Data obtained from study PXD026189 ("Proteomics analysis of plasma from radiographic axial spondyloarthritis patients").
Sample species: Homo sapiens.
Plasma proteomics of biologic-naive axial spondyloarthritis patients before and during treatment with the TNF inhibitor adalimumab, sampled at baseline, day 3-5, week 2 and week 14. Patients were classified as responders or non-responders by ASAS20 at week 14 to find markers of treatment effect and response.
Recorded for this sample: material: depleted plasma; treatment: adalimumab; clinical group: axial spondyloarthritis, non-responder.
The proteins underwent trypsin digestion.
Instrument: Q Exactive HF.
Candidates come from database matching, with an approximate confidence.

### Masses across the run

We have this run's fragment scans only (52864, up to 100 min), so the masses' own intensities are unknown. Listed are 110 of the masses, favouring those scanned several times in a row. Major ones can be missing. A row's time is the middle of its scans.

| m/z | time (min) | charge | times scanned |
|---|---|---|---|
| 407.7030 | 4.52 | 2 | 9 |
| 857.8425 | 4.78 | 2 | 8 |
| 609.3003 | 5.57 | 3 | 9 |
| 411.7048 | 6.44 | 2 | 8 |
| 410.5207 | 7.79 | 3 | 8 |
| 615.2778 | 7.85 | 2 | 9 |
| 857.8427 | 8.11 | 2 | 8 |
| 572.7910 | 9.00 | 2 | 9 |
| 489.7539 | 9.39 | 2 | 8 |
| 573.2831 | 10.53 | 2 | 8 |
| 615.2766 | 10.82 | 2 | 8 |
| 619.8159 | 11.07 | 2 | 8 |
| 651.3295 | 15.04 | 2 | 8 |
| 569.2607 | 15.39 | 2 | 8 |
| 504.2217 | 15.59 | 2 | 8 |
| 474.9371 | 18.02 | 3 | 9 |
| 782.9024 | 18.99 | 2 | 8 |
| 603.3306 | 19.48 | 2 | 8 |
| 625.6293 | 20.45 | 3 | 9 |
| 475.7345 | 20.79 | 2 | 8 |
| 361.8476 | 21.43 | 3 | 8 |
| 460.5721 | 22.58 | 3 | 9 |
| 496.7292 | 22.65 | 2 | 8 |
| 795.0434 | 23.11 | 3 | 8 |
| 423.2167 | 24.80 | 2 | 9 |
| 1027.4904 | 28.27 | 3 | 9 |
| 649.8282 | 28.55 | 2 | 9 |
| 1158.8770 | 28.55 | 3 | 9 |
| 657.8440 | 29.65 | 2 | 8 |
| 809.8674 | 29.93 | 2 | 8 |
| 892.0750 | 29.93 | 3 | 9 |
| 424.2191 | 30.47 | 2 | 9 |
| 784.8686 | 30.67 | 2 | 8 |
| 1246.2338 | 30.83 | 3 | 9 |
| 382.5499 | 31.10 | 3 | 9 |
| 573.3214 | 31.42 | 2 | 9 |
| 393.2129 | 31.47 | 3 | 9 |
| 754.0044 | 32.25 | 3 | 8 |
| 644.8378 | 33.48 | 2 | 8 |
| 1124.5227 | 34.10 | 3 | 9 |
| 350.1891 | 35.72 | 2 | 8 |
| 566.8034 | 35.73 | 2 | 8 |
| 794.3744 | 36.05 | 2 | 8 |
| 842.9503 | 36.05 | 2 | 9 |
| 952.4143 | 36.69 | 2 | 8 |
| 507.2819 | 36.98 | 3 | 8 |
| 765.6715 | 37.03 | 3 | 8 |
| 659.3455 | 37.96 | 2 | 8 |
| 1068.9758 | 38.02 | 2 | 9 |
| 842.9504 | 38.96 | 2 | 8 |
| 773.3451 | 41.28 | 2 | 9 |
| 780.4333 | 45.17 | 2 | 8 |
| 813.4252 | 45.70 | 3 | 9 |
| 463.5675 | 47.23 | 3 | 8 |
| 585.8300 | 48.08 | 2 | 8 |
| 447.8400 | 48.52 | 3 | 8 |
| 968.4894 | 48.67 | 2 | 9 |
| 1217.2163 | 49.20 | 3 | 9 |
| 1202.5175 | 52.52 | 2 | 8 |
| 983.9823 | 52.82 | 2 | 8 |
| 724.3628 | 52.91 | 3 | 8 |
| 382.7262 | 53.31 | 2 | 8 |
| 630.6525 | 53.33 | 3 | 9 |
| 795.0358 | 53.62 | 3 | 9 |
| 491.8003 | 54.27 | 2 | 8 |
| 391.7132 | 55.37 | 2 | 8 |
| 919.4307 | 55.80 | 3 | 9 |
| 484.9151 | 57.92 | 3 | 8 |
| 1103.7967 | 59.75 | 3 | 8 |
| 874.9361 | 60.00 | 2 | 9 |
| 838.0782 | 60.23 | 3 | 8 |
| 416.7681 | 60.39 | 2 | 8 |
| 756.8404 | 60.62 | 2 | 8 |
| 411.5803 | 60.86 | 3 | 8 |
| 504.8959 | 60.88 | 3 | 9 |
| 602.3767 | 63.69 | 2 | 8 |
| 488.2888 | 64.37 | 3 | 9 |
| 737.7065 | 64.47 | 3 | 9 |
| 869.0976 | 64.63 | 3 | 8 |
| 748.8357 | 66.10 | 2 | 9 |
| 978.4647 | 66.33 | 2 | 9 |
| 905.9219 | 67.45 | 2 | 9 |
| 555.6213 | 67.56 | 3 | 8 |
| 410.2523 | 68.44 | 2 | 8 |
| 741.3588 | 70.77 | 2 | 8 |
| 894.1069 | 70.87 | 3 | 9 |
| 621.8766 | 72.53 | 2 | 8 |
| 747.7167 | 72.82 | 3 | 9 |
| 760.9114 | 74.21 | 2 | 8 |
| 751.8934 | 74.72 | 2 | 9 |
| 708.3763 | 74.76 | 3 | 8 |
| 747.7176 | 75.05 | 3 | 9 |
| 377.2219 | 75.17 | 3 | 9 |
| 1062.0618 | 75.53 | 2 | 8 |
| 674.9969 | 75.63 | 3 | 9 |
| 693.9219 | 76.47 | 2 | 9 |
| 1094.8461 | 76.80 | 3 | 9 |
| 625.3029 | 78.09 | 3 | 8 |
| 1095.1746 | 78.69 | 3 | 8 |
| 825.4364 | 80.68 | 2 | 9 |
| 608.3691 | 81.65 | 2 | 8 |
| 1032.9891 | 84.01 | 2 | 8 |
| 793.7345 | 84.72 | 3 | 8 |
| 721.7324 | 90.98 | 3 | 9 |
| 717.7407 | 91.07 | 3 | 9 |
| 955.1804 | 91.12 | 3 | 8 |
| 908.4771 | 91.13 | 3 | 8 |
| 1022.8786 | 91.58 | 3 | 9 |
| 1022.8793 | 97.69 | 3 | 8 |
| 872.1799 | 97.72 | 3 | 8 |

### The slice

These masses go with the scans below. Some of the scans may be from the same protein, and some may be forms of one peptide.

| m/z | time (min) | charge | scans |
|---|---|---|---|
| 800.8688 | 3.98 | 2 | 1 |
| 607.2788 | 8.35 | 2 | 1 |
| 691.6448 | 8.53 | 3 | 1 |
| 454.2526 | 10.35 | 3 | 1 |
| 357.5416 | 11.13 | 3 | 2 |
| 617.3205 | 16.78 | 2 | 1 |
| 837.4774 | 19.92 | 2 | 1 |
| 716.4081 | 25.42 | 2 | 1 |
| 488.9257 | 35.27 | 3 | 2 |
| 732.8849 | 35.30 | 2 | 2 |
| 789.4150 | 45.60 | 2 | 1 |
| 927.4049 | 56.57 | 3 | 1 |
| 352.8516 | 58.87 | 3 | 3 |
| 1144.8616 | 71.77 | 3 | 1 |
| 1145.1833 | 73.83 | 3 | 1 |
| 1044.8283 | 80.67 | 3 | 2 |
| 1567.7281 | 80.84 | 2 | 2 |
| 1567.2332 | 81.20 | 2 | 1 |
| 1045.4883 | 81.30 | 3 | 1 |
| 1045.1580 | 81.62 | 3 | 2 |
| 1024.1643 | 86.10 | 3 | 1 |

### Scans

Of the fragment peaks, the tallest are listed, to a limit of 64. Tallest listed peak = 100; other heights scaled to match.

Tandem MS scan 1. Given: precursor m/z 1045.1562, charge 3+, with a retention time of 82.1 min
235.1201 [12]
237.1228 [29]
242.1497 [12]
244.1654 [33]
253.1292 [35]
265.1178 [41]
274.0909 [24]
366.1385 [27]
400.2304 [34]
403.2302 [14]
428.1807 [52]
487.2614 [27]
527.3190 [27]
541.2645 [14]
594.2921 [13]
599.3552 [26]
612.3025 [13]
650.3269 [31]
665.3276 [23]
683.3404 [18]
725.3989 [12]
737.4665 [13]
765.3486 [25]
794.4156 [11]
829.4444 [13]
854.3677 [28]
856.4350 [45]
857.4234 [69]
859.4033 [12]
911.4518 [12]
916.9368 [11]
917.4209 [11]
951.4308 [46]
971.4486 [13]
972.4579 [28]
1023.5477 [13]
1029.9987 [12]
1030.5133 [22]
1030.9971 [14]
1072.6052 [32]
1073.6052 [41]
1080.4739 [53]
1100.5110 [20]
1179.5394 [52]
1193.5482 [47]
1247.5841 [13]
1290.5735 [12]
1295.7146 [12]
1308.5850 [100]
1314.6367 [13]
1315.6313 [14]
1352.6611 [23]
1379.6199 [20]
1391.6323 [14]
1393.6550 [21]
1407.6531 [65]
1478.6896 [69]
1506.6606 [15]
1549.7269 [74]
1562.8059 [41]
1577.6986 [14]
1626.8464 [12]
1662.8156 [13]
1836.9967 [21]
Candidate peptides:
* LQETSNWLLSQQQADGSFQ[Deamidated]DPC[Carbamidomethyl]PVLDR	45%
Fragment annotation: y3 403.2302; y5 599.3552; y7 856.4350; y8 971.4486; y9 1100.5110; y10 1247.5841; y12 1391.6323; y13 1506.6606; y14 1577.6986; y16 2+ 917.4209; b2 242.1497; b7 859.4033; b5-H2O 541.2645

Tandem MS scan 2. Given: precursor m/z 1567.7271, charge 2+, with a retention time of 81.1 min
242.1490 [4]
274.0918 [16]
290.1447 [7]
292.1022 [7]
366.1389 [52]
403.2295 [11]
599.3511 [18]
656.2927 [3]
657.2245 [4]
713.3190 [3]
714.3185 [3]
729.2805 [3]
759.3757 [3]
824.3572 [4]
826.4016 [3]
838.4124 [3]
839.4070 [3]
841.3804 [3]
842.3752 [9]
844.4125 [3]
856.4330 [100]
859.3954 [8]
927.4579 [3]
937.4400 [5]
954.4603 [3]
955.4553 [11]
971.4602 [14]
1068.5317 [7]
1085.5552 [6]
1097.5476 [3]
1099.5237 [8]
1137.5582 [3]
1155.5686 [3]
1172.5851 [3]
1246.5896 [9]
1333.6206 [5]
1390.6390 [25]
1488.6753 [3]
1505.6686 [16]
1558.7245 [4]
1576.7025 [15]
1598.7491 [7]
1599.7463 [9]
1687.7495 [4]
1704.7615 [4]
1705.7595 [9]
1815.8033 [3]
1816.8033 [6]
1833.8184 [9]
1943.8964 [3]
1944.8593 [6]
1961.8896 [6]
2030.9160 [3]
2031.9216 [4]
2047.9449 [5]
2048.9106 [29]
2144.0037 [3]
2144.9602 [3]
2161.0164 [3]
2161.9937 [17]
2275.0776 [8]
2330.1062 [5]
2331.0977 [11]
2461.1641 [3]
Candidate peptides:
* LQETSNWLLSQQQ[Deamidated]ADGSFQDPC[Carbamidomethyl]PVLDR selected as M+1	90%
Fragment annotation: y2 290.1447; y3 403.2295; y5 599.3511; y6 759.3757; y7 856.4330; y8 971.4602; y9 1099.5237; y10 1246.5896; y11 1333.6206; y12 1390.6390; y13 1505.6686; y14 1576.7025; y15 1705.7595; y16 1833.8184; y17 1961.8896; y18 2048.9106; y19 2161.9937; y20 2275.0776; y21 2461.1641; b2 242.1490; b7 859.3954; b9 1085.5552; b10 1172.5851; y7-H2O 838.4124; y7-NH3 839.4070; y15-H2O 1687.7495; y16-H2O 1815.8033; y16-NH3 1816.8033; y17-NH3 1944.8593; y18-H2O 2030.9160; y19-H2O 2144.0037; b6-NH3 656.2927; b7-H2O 841.3804; b7-NH3 842.3752; b8-H2O 954.4603; b8-NH3 955.4553; b9-NH3 1068.5317; b10-NH3 1155.5686; b19-H2O 2144.9602; parent-NH3 2+ 1558.7245; y18-H2O isotope 2031.9216

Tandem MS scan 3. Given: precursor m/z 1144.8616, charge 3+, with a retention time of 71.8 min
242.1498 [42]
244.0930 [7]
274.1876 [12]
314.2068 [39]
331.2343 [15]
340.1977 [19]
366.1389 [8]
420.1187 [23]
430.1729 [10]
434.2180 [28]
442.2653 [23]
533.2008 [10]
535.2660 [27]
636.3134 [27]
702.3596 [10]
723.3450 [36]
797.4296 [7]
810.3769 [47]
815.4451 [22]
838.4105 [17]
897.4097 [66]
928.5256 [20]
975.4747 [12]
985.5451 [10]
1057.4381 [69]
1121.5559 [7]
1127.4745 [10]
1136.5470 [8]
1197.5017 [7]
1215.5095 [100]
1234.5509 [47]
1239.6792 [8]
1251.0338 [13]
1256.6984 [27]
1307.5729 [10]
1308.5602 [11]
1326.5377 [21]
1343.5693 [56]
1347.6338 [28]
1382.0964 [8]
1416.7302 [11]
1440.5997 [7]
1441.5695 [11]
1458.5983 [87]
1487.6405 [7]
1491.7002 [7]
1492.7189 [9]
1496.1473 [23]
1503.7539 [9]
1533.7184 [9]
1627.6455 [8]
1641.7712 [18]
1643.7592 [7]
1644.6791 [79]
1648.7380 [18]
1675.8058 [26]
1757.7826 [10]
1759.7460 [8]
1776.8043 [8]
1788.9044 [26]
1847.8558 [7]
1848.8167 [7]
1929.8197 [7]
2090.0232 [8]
Candidate peptides:
* SLLQPNKFGGTIC[Carbamidomethyl]SGDIWDQASC[Carbamidomethyl]SSSTTC[Carbamidomethyl]VR	99%
Fragment annotation: y2 274.1876; y3 434.2180; y4 535.2660; y5 636.3134; y6 723.3450; y7 810.3769; y8 897.4097; y9 1057.4381; y11 1215.5095; y12 1343.5693; y13 1458.5983; y14 1644.6791; y17 1929.8197; y27 2+ 1496.1473; b3 314.2068; b4 442.2653; b8 928.5256; b9 985.5451; b12 1256.6984; b13 1416.7302; b14 1503.7539; b16 1675.8058; b16 2+ 838.4105; b17 1788.9044; b19 2090.0232; y11-H2O 1197.5017; y13-H2O 1440.5997; y13-NH3 1441.5695; y14-NH3 1627.6455; y25-NH3 2+ 1382.0964; y27-NH3 2+ 1487.6405; b12-NH3 1239.6792; b21-NH3 2+ 1136.5470; int LQ 242.1498; int DQ 244.0930; int PNK 340.1977; int C[Carbamidomethyl]SGD 420.1187; int WDQ 430.1729

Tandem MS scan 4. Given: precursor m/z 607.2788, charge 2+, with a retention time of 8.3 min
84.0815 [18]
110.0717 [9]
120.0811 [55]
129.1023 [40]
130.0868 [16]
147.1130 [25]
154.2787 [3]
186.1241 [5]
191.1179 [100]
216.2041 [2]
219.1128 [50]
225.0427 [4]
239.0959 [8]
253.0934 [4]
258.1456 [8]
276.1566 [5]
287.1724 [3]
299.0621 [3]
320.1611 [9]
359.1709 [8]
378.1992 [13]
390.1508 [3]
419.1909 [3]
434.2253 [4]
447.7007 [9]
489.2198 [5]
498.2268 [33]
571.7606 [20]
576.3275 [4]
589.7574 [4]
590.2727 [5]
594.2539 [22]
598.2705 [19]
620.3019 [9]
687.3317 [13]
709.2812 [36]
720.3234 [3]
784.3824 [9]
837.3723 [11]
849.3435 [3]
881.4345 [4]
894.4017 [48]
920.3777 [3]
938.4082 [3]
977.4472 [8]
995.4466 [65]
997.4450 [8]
Candidate peptides:
* AFTGKDC[Carbamidomethyl]GTEK	99%
Fragment annotation: y1 147.1130; y2 276.1566; y4 434.2253; y5 594.2539; y6 709.2812; y7 2+ 419.1909; y8 894.4017; y8 2+ 447.7007; y9 995.4466; y9 2+ 498.2268; y10 2+ 571.7606; b2 219.1128; b3 320.1611; b6 620.3019; b9 938.4082; y1-H2O 129.1023; y1-NH3 130.0868; y2-H2O 258.1456; y9-H2O 977.4472; y9-H2O 2+ 489.2198; b4-H2O 359.1709; a2 191.1179; parent-H2O 2+ 598.2705; int GK 186.1241; int TGK 287.1724; K-NH3 immonium 84.0815; F immonium 120.0811

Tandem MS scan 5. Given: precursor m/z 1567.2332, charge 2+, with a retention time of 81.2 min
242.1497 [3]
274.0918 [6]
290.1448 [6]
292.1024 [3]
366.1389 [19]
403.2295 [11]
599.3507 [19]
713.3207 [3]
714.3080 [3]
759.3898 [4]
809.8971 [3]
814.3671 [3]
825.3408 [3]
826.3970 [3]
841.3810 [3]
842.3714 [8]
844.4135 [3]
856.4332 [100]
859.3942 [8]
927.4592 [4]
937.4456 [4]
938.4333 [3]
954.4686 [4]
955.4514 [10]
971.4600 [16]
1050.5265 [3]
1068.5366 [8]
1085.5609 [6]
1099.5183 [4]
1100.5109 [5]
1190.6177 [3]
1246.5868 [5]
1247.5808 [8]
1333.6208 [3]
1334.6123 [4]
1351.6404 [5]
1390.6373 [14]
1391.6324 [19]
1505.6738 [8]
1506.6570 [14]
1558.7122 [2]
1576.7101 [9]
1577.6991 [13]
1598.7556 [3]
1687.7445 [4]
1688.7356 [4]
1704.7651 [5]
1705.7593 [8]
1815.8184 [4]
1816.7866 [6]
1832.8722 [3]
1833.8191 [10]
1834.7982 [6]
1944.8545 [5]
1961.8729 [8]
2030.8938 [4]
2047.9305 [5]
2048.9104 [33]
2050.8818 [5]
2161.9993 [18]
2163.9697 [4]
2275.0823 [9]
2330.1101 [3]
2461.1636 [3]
Candidate peptides:
* LQETSNWLLSQQQ[Deamidated]ADGSFQDPC[Carbamidomethyl]PVLDR	45%
* LQETSNWLLSQQ[Deamidated]QADGSFQDPC[Carbamidomethyl]PVLDR	35%
* LQETSNWLLSQQQADGSFQ[Deamidated]DPC[Carbamidomethyl]PVLDR	10%
Fragment annotation for the leading candidate: y2 290.1448; y3 403.2295; y5 599.3507; y6 759.3898; y7 856.4332; y8 971.4600; y9 1099.5183; y10 1246.5868; y11 1333.6208; y12 1390.6373; y13 1505.6738; y14 1576.7101; y15 1705.7593; y16 1833.8191; y17 1961.8729; y18 2048.9104; y19 2161.9993; y20 2275.0823; y21 2461.1636; b2 242.1497; b7 859.3942; b9 1085.5609; y15-H2O 1687.7445; y15-NH3 1688.7356; y16-H2O 1815.8184; y16-NH3 1816.7866; y17-NH3 1944.8545; y18-H2O 2030.8938; b7-H2O 841.3810; b7-NH3 842.3714; b8-H2O 954.4686; b8-NH3 955.4514; b9-NH3 1068.5366; parent-NH3 2+ 1558.7122; y10 isotope 1247.5808; y12 isotope 1391.6324

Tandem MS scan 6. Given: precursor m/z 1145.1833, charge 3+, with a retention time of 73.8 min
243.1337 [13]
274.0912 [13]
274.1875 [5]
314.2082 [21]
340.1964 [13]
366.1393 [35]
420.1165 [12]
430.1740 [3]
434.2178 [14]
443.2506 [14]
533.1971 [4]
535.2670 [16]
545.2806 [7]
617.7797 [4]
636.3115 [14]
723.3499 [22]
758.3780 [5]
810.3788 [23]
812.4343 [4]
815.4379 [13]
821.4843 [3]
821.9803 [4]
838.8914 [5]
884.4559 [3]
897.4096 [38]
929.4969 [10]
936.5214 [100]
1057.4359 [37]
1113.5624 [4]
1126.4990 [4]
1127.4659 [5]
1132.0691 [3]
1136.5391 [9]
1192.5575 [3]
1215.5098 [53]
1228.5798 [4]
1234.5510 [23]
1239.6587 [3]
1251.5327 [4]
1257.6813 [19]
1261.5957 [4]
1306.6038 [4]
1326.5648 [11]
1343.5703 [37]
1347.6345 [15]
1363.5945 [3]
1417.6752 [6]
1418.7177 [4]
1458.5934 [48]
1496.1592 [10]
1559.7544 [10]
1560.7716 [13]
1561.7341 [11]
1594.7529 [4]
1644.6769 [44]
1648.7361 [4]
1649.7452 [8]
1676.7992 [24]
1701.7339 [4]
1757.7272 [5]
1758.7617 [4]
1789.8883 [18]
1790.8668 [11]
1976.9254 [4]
Against scan 3, this peptide measures about 0.97 Da heavier. Recurring here: scan 3's y7, y8, y9, y11, y12, y13, y14 and y27 2+. Moved by the same mass: scan 3's b12 to 1257.6813, b16 to 1676.7992, b17 to 1789.8883.
Candidate peptides:
* SLLQ[Deamidated]PNKFGGTIC[Carbamidomethyl]SGDIWDQASC[Carbamidomethyl]SSSTTC[Carbamidomethyl]VR	99%
Fragment annotation: y2 274.1875; y3 434.2178; y4 535.2670; y5 636.3115; y6 723.3499; y7 810.3788; y8 897.4096; y9 1057.4359; y11 1215.5098; y12 1343.5703; y13 1458.5934; y14 1644.6769; y24 2+ 1326.5648; y27 2+ 1496.1592; b3 314.2082; b4 443.2506; b12 1257.6813; b16 1676.7992; b17 1789.8883; b21-H2O 2+ 1136.5391; int LQ[Deamidated] 243.1337; int PNK 340.1964; int C[Carbamidomethyl]SGD 420.1165; int WDQ 430.1740

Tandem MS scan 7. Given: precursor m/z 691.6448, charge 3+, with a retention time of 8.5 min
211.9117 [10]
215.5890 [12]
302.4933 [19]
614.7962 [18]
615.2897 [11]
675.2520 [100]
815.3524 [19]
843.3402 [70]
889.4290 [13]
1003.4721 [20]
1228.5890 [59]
Candidate peptides:
* REC[Carbamidomethyl]DNPAPQNGGASC[Carbamidomethyl]PGRK selected as M+2	60%
Fragment annotation: y9 889.4290; y10 1003.4721; y12 1228.5890; y12 2+ 614.7962; b5 675.2520; b7 843.3402

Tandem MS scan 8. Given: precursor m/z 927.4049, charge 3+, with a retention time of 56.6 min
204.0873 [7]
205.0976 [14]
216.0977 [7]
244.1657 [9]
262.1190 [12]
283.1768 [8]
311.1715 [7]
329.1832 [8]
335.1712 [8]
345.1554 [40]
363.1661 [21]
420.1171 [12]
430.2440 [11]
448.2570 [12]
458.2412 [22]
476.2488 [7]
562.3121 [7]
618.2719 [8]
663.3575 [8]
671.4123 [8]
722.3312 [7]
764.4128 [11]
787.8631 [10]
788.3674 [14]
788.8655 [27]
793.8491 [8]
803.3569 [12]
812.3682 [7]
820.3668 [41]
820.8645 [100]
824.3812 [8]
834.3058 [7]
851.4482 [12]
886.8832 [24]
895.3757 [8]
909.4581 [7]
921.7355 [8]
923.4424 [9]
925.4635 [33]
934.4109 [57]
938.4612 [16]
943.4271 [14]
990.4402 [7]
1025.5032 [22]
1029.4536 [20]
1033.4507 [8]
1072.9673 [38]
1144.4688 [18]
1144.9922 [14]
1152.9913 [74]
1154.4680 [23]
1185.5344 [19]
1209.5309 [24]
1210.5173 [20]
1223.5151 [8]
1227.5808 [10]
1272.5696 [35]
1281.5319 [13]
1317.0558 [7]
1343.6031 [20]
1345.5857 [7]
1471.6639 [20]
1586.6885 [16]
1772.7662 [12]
Candidate peptides:
* FGGTIC[Carbamidomethyl]SGDIWDQASC[Carbamidomethyl]SSSTTC[Carbamidomethyl]VRQ	90%
Fragment annotation: y8 938.4612; y9 1025.5032; y10 1185.5344; y11 1272.5696; y12 1343.6031; y13 1471.6639; y14 1586.6885; y14 2+ 793.8491; y15 1772.7662; y15 2+ 886.8832; y16 2+ 943.4271; y18 2+ 1029.4536; y19 2+ 1072.9673; y20 2+ 1152.9913; y21 2+ 1209.5309; y24 2+ 1317.0558; b2 205.0976; b3 262.1190; b4 363.1661; b5 476.2488; b9 895.3757; y16-H2O 2+ 934.4109; y20-NH3 2+ 1144.4688; b4-H2O 345.1554; b5-H2O 458.2412; b6-H2O 618.2719; b10-H2O 990.4402; parent-NH3 3+ 921.7355

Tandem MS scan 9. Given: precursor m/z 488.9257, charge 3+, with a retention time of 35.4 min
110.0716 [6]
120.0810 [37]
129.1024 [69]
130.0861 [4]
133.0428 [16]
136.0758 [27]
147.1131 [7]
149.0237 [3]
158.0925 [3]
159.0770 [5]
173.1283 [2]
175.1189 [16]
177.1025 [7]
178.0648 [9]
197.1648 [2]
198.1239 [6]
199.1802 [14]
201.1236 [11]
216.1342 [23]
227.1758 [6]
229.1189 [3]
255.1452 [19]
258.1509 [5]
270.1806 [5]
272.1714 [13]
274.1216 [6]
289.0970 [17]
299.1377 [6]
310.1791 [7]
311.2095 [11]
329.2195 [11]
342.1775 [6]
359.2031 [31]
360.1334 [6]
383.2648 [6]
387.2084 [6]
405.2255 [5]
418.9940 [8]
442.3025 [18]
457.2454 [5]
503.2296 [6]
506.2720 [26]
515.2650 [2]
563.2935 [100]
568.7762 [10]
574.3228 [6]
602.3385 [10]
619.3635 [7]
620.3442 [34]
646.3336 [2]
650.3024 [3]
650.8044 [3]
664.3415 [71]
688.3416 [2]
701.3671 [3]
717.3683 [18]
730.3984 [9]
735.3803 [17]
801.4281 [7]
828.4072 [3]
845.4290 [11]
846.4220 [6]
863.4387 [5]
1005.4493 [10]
Candidate peptides:
* SKLIC[Carbamidomethyl]QATGFSPR	99%
Fragment annotation: y1 175.1189; y2 272.1714; y3 359.2031; y4 506.2720; y5 563.2935; y6 664.3415; y7 735.3803; y8 863.4387; y10 2+ 568.7762; b2 216.1342; b3 329.2195; b4 442.3025; b5 602.3385; b6 730.3984; b7 801.4281; y1-NH3 158.0925; y2-NH3 255.1452; y3-NH3 342.1775; y6-H2O 646.3336; y7-H2O 717.3683; y8-H2O 845.4290; y9-H2O 1005.4493; y9-H2O 2+ 503.2296; b2-H2O 198.1239; b3-H2O 311.2095; int TG 159.0770; int LI-CO 199.1802; int LI 227.1758; int IC[Carbamidomethyl] 274.1216; int C[Carbamidomethyl]Q 289.0970; int C[Carbamidomethyl]QA 360.1334; int LIC[Carbamidomethyl] 387.2084; int LIC[Carbamidomethyl]Q 515.2650; F immonium 120.0810; C(cam) immonium 133.0428

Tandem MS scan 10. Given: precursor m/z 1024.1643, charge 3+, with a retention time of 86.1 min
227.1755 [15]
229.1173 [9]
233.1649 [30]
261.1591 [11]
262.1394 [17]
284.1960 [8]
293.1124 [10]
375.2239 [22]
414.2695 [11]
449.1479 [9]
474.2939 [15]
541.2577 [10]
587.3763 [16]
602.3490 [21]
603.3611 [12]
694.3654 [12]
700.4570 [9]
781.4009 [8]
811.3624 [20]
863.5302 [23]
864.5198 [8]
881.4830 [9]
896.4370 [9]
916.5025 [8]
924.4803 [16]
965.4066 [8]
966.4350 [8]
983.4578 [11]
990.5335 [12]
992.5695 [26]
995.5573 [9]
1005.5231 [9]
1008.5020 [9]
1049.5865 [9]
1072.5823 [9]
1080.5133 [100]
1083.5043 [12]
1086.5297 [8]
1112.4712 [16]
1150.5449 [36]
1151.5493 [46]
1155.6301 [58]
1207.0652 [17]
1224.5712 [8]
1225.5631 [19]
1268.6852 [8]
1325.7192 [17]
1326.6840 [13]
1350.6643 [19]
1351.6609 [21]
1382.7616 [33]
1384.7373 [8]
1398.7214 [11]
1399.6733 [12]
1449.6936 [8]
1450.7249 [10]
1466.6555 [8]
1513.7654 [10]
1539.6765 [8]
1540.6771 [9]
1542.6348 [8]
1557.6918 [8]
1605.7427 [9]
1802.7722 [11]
Candidate peptides:
* FIN[Deamidated]DYGTHYITSGSMGGIYEYILVIDK	80%
Fragment annotation: y2 262.1394; y3 375.2239; y4 474.2939; y5 587.3763; y6 700.4570; y7 863.5302; y8 992.5695; y9 1155.6301; y12 1382.7616; b2 261.1591; b9 1112.4712; b10 1225.5631; b14 1557.6918; b17 1802.7722; b14-H2O 1539.6765; b14-NH3 1540.6771; a2 233.1649

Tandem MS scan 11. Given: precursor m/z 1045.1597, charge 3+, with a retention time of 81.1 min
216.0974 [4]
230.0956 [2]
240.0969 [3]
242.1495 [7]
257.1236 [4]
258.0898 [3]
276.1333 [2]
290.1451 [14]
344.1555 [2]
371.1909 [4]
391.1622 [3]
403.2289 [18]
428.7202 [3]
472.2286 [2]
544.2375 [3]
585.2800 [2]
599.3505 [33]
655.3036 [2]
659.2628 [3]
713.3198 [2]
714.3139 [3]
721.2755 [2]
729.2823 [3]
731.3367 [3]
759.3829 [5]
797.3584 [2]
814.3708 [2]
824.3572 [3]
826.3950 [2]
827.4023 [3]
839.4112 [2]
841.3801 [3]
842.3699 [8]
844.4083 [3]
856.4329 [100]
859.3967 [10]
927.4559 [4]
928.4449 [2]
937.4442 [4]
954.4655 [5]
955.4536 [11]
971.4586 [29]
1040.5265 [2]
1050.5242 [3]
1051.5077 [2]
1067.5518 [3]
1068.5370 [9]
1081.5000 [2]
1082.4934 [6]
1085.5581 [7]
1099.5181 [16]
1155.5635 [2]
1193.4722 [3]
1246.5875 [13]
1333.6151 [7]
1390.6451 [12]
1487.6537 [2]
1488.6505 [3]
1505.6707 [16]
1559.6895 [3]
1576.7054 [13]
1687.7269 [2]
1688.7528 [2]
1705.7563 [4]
Candidate peptides:
* LQETSNWLLSQQQADGSFQDPC[Carbamidomethyl]PVLDR selected as M+1	60%
* LQETSNWLLSQQQ[Deamidated]ADGSFQDPC[Carbamidomethyl]PVLDR	15%
* LQETSNWLLSQ[Deamidated]QQADGSFQDPC[Carbamidomethyl]PVLDR	5%
* LQETSNWLLSQQ[Deamidated]QADGSFQDPC[Carbamidomethyl]PVLDR	5%
Fragment annotation for the leading candidate: y2 290.1451; y3 403.2289; y5 599.3505; y6 759.3829; y7 856.4329; y7 2+ 428.7202; y8 971.4586; y9 1099.5181; y10 1246.5875; y11 1333.6151; y12 1390.6451; y13 1505.6707; y14 1576.7054; b2 242.1495; b3 371.1909; b7 859.3967; b9 1085.5581; y7-NH3 839.4112; y9-H2O 1081.5000; y9-NH3 1082.4934; y13-H2O 1487.6537; y13-NH3 1488.6505; y14-NH3 1559.6895; y15-NH3 1687.7269; b6-H2O 655.3036; b7-H2O 841.3801; b7-NH3 842.3699; b8-H2O 954.4655; b8-NH3 955.4536; b9-H2O 1067.5518; b9-NH3 1068.5370; b10-NH3 1155.5635; int SQ 216.0974; int PC[Carbamidomethyl]-CO 230.0956; int QQ 257.1236; int PC[Carbamidomethyl] 258.0898; int FQ 276.1333; int SQQ 344.1555; int FQD 391.1622

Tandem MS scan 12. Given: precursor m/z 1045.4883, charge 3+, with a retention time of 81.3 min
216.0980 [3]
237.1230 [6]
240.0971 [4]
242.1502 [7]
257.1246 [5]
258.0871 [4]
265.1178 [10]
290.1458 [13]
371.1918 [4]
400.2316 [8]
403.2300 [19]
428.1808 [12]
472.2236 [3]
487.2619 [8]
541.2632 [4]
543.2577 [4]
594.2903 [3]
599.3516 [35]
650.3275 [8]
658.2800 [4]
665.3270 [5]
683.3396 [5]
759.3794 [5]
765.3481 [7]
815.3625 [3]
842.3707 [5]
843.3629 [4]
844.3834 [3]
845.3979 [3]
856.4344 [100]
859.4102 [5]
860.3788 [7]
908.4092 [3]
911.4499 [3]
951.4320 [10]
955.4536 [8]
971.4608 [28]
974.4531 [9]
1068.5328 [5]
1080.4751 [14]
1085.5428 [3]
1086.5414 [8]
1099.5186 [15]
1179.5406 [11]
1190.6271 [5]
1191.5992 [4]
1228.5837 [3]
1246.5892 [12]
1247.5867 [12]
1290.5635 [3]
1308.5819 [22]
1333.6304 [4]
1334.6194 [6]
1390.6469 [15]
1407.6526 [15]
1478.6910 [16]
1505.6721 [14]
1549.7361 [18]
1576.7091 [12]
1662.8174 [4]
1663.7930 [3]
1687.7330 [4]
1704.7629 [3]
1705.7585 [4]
Candidate peptides:
* LQETSN[Deamidated]WLLSQQQADGSFQDPC[Carbamidomethyl]PVLDR selected as M+1	85%
Fragment annotation: y2 290.1458; y3 403.2300; y5 599.3516; y6 759.3794; y7 856.4344; y8 971.4608; y9 1099.5186; y10 1246.5892; y11 1333.6304; y12 1390.6469; y13 1505.6721; y14 1576.7091; y15 1704.7629; b2 242.1502; b3 371.1918; b7 860.3788; b9 1086.5414; y10-H2O 1228.5837; y15-NH3 1687.7330; y16-NH3 2+ 908.4092; b5-H2O 541.2632; b7-H2O 842.3707; b8-H2O 955.4536; b9-H2O 1068.5328; int SQ 216.0980; int QQ 257.1246; y10 isotope 1247.5867; y15 isotope 1705.7585

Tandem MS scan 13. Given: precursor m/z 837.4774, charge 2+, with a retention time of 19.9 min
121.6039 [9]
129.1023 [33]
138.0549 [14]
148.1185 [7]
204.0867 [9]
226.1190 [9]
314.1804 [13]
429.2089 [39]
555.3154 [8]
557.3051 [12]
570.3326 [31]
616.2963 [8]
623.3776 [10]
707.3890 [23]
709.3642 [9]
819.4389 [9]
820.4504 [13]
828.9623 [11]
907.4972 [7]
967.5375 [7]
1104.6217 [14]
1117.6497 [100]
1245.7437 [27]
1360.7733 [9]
Candidate peptides:
* NKADKPLSIHPQGIR	90%
Fragment annotation: y5 570.3326; y6 707.3890; y8 907.4972; y10 1117.6497; y11 1245.7437; y11 2+ 623.3776; y12 1360.7733; b3 314.1804; b4 429.2089; b5 557.3051; b10 1104.6217; b2-NH3 226.1190; parent-NH3 2+ 828.9623

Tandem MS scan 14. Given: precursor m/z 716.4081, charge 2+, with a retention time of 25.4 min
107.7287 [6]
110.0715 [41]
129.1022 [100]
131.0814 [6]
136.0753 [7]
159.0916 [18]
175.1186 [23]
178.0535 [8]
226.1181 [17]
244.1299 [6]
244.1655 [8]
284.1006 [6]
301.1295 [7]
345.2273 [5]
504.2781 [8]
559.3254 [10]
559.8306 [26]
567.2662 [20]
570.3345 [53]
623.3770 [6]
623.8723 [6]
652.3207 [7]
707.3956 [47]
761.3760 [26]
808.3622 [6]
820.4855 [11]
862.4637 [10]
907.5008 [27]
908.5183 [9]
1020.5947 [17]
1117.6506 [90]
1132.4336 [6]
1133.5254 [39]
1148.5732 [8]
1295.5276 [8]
Relative to scan 13, this peptide measures about 242.14 Da lighter. Recurring here: scan 13's y5, y6, y8, y10 and y11 2+. Moved by the same mass: that scan's b10 to 862.4637 (b8 here).
Candidate peptides:
* ADKPLSIHPQGIR	99%
Fragment annotation: y1 175.1186; y3 345.2273; y5 570.3345; y6 707.3956; y7 820.4855; y8 907.5008; y9 1020.5947; y10 1117.6506; y10 2+ 559.3254; y11 2+ 623.3770; b8 862.4637; int PQ 226.1181; int DK 244.1299; H immonium 110.0715

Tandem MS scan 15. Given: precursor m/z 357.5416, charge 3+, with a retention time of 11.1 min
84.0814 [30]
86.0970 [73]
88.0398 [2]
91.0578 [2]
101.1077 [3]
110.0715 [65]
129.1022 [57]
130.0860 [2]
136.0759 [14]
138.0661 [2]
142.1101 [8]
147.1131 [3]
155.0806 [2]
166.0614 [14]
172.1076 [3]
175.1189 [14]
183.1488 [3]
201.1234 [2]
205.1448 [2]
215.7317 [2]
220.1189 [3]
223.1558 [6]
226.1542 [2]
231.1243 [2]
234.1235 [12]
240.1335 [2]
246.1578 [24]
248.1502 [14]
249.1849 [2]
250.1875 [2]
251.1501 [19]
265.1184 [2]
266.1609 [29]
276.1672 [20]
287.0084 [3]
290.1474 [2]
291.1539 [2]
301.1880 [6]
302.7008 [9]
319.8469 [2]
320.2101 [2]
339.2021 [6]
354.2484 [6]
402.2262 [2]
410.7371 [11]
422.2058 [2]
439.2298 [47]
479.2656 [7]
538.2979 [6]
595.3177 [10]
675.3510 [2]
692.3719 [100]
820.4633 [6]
Candidate peptides:
* LHKPGVYTR	99%
Fragment annotation: y1 175.1189; y2 276.1672; y3 439.2298; y3 2+ 220.1189; y4 538.2979; y5 595.3177; y6 692.3719; y7 820.4633; y7 2+ 410.7371; y8 2+ 479.2656; y8 3+ 319.8469; b2 251.1501; y3-NH3 422.2058; y6-NH3 675.3510; y7-NH3 2+ 402.2262; a2 223.1558; int PG 155.0806; int KP 226.1542; int YT 265.1184; int HK 266.1609; K-NH3 immonium 84.0814; L/I immonium 86.0970; K immonium 101.1077; H immonium 110.0715; Y immonium 136.0759

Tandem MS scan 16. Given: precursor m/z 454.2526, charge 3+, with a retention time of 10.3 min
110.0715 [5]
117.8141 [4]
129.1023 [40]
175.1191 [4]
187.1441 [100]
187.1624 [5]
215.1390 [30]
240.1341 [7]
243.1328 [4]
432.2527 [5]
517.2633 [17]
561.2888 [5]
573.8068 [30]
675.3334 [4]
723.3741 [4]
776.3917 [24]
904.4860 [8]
Candidate peptides:
* TLIEKTNEERK	99%
Fragment annotation: y3 432.2527; y4 561.2888; y5 675.3334; y6 776.3917; y7 904.4860; y8 2+ 517.2633; y9 2+ 573.8068; b2 215.1390; y1-H2O 129.1023; a2 187.1441; int IE 243.1328

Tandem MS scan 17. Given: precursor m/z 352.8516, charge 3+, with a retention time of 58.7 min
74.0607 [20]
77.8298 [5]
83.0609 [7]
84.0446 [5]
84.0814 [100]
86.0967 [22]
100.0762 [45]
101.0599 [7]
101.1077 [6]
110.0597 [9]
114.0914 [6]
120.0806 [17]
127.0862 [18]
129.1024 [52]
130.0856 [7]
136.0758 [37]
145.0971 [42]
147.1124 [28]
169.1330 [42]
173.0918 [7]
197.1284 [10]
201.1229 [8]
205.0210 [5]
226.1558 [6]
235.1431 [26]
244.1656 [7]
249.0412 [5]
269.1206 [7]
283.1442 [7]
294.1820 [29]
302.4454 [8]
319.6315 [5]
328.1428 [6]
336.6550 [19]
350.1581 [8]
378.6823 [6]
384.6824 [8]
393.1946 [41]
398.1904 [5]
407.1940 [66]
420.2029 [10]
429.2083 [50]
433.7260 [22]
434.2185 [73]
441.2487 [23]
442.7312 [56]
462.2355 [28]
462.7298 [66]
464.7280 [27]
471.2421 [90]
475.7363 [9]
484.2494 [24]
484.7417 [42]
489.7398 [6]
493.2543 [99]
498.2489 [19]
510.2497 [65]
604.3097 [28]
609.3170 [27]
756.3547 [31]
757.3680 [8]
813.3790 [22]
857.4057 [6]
Candidate peptides:
* FHRS[Dehydrated]VM[Oxidation]GPK	80%
Fragment annotation: y1 147.1124; y1 2+ 74.0607; y2 244.1656; b4 510.2497; b5 609.3170; b6 756.3547; b6 2+ 378.6823; b7 813.3790; b7 2+ 407.1940; y1-H2O 129.1024; y1-NH3 130.0856; y2-H2O 226.1558; b7-H2O 2+ 398.1904; K-NH3 immonium 84.0814; K immonium 101.1077; F immonium 120.0806

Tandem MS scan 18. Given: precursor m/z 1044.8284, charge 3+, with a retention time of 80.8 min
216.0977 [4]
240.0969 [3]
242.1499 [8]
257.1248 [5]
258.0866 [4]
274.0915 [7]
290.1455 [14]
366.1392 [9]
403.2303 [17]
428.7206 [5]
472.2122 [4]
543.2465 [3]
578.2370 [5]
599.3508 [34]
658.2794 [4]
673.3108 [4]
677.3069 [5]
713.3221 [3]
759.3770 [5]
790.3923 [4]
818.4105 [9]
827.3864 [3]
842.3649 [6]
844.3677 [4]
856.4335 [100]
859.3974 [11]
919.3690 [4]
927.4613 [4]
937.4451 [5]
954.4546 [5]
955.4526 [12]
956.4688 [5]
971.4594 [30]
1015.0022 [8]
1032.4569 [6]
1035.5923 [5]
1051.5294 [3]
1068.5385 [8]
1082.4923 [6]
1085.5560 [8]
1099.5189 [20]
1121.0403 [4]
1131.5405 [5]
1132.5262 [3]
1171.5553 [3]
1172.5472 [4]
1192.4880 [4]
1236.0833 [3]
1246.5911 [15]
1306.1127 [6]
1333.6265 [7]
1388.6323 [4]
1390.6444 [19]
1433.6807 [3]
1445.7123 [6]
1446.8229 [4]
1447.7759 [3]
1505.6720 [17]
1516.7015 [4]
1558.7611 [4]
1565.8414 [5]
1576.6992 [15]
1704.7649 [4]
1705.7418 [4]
Candidate peptides:
* LQETSNWLLSQQQADGSFQDPC[Carbamidomethyl]PVLDR	99%
Fragment annotation: y2 290.1455; y3 403.2303; y5 599.3508; y6 759.3770; y7 856.4335; y7 2+ 428.7206; y8 971.4594; y9 1099.5189; y10 1246.5911; y11 1333.6265; y12 1390.6444; y13 1505.6720; y14 1576.6992; y15 1704.7649; b2 242.1499; b6 673.3108; b7 859.3974; b9 1085.5560; y9-NH3 1082.4923; y15-NH3 2+ 844.3677; b7-NH3 842.3649; b8-NH3 955.4526; b9-NH3 1068.5385; int SQ 216.0977; int QQ 257.1248; int SQQQ 472.2122

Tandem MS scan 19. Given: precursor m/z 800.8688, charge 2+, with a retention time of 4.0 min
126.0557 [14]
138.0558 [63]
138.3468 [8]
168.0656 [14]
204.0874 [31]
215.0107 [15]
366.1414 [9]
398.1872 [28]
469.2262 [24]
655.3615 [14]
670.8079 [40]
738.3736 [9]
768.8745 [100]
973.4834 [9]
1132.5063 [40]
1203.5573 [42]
Candidate peptides:
* M[Oxidation]LHAC[Carbamidomethyl]TSEGSAHRK	90%
Fragment annotation: y6 655.3615; y10 1132.5063; y11 1203.5573; y12 2+ 670.8079; b3 398.1872; b4 469.2262; parent-CH4SO 2+ 768.8745

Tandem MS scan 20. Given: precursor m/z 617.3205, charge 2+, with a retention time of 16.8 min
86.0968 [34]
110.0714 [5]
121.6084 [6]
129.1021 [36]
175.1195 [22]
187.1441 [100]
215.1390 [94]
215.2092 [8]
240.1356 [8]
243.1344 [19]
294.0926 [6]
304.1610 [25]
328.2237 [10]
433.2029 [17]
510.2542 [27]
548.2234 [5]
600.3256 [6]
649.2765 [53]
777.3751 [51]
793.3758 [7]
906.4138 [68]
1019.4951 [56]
Compared with scan 16, the neutral mass is about 127.11 Da lighter. Shared peaks include that scan's b2. Moved by the same mass, divided by the ion's charge: scan 16's y5 to 548.2234 (y4 here), y6 to 649.2765 (y5 here), y7 to 777.3751 (y6 here), y9 2+ to 510.2542 (y8 2+ here).
Candidate peptides:
* TLIEKTN[Deamidated]EER	99%
Fragment annotation: y1 175.1195; y2 304.1610; y3 433.2029; y4 548.2234; y5 649.2765; y6 777.3751; y7 906.4138; y8 1019.4951; y8 2+ 510.2542; b2 215.1390; b3 328.2237; a2 187.1441; int IE 243.1344; L/I immonium 86.0968

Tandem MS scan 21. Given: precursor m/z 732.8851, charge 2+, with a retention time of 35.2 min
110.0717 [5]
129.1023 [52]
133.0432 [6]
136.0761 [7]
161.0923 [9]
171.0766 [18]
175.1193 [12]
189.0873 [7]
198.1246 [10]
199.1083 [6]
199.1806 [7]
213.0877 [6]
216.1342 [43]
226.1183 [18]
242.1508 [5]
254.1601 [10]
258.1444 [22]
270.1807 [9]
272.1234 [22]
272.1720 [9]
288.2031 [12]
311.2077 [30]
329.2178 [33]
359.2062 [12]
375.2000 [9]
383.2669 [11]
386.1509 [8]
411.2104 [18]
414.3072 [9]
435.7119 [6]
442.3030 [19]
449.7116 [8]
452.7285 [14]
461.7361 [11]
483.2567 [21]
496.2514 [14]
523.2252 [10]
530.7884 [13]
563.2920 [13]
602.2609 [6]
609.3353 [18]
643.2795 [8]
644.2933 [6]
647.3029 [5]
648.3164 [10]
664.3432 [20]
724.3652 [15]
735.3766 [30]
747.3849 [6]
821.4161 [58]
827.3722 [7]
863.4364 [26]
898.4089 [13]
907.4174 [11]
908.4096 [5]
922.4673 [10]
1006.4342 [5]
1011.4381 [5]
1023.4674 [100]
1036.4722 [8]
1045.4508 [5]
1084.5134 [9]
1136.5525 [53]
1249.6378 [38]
The same neutral mass as scan 9, in a different charge state and at about the same time. The peaks in common include that scan's b4, y1, y2, y3, y5, y6, y7 and y8.
Candidate peptides:
* SKLIC[Carbamidomethyl]QATGFSPR	99%
Fragment annotation: y1 175.1193; y2 272.1720; y3 359.2062; y5 563.2920; y6 664.3432; y7 735.3766; y8 863.4364; y9 1023.4674; y10 1136.5525; y11 1249.6378; b2 216.1342; b3 329.2178; b4 442.3030; y2-H2O 254.1601; y9-NH3 1006.4342; b2-H2O 198.1246; b2-NH3 199.1083; b3-H2O 311.2077; a4 414.3072; parent-NH3 2+ 724.3652; C(cam) immonium 133.0432

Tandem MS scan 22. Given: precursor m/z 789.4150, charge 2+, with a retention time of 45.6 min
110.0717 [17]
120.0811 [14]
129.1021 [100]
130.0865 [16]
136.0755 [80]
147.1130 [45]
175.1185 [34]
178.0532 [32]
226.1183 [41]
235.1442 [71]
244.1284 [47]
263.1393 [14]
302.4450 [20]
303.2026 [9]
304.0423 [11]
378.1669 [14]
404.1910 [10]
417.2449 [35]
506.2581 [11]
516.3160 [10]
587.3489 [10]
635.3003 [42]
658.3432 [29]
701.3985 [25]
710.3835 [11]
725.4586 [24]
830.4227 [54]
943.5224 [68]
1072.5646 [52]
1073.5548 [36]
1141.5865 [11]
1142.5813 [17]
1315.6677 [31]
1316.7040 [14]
Candidate peptides:
* YVN[Deamidated]KEIQ[Deamidated]NAVNGVK	95%
Fragment annotation: y1 147.1130; y3 303.2026; y4 417.2449; y5 516.3160; y6 587.3489; y7 701.3985; y8 830.4227; y9 943.5224; y10 1072.5646; y12 1315.6677; y12 2+ 658.3432; b2 263.1393; b3 378.1669; b4 506.2581; b5 635.3003; y1-H2O 129.1021; y1-NH3 130.0865; a2 235.1442; int N[Deamidated]K 244.1284; Y immonium 136.0755

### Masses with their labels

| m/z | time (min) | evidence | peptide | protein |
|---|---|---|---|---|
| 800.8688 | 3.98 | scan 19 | M[Oxidation]LHAC[Carbamidomethyl]TSEGSAHRK | HGFAC |
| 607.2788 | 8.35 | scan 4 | AFTGKDC[Carbamidomethyl]GTEK | HGFAC |
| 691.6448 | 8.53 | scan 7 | REC[Carbamidomethyl]DNPAPQNGGASC[Carbamidomethyl]PGRK selected as M+2 (uncertain) | C8A, if the peptide is right |
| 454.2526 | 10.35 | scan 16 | TLIEKTNEERK | CLU |
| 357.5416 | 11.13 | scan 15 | LHKPGVYTR | HGFAC |
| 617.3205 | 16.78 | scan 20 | TLIEKTN[Deamidated]EER | CLU |
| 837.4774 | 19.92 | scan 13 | NKADKPLSIHPQGIR | F5 |
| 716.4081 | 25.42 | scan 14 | ADKPLSIHPQGIR | F5 |
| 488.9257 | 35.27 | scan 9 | SKLIC[Carbamidomethyl]QATGFSPR | IGHM (or a close relative) |
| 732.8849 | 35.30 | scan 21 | SKLIC[Carbamidomethyl]QATGFSPR | IGHM (or a close relative) |
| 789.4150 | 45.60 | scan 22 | YVN[Deamidated]KEIQ[Deamidated]NAVNGVK | CLU |
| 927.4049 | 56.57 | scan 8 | FGGTIC[Carbamidomethyl]SGDIWDQASC[Carbamidomethyl]SSSTTC[Carbamidomethyl]VRQ | C8A |
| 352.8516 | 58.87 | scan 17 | FHRS[Dehydrated]VM[Oxidation]GPK (uncertain) | HDLBP, if the peptide is right |
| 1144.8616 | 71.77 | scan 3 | SLLQPNKFGGTIC[Carbamidomethyl]SGDIWDQASC[Carbamidomethyl]SSSTTC[Carbamidomethyl]VR | C8A |
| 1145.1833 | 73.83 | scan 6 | SLLQ[Deamidated]PNKFGGTIC[Carbamidomethyl]SGDIWDQASC[Carbamidomethyl]SSSTTC[Carbamidomethyl]VR | C8A |
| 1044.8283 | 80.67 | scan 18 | LQETSNWLLSQQQADGSFQDPC[Carbamidomethyl]PVLDR | C4A |
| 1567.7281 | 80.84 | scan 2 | LQETSNWLLSQQQ[Deamidated]ADGSFQDPC[Carbamidomethyl]PVLDR selected as M+1 | C4A |
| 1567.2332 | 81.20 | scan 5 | LQETSNWLLSQQQ[Deamidated]ADGSFQDPC[Carbamidomethyl]PVLDR (site uncertain) | C4A |
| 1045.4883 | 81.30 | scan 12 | LQETSN[Deamidated]WLLSQQQADGSFQDPC[Carbamidomethyl]PVLDR selected as M+1 | C4A |
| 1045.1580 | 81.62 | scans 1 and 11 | LQETSNWLLSQQQADGSFQDPC[Carbamidomethyl]PVLDR selected as M+1 (modification uncertain) | C4A |
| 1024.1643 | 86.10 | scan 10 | FIN[Deamidated]DYGTHYITSGSMGGIYEYILVIDK (uncertain) | C8A, if the peptide is right |

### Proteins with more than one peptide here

- Scans 3, 6 and 8: 2 peptides of Complement component C8 alpha chain (C8A, P07357). These scans cover residues 62-93 of its 584 residues. Scans 7 and 10 may belong here too.
- Scans 4, 15 and 19: 3 peptides of Hepatocyte growth factor activator serine protease (HGFAC, Q04756). These scans cover residues 118-131, 191-201 and 625-633 of its 655 residues.
- Scans 13 and 14: 2 peptides of Coagulation factor V (F5, P12259). These scans cover residues 104-118 of its 2224 residues.
- Scans 16, 20 and 22: 3 peptides of Clusterin (CLU, P10909). These scans cover residues 41-54 and 58-68 of its 449 residues.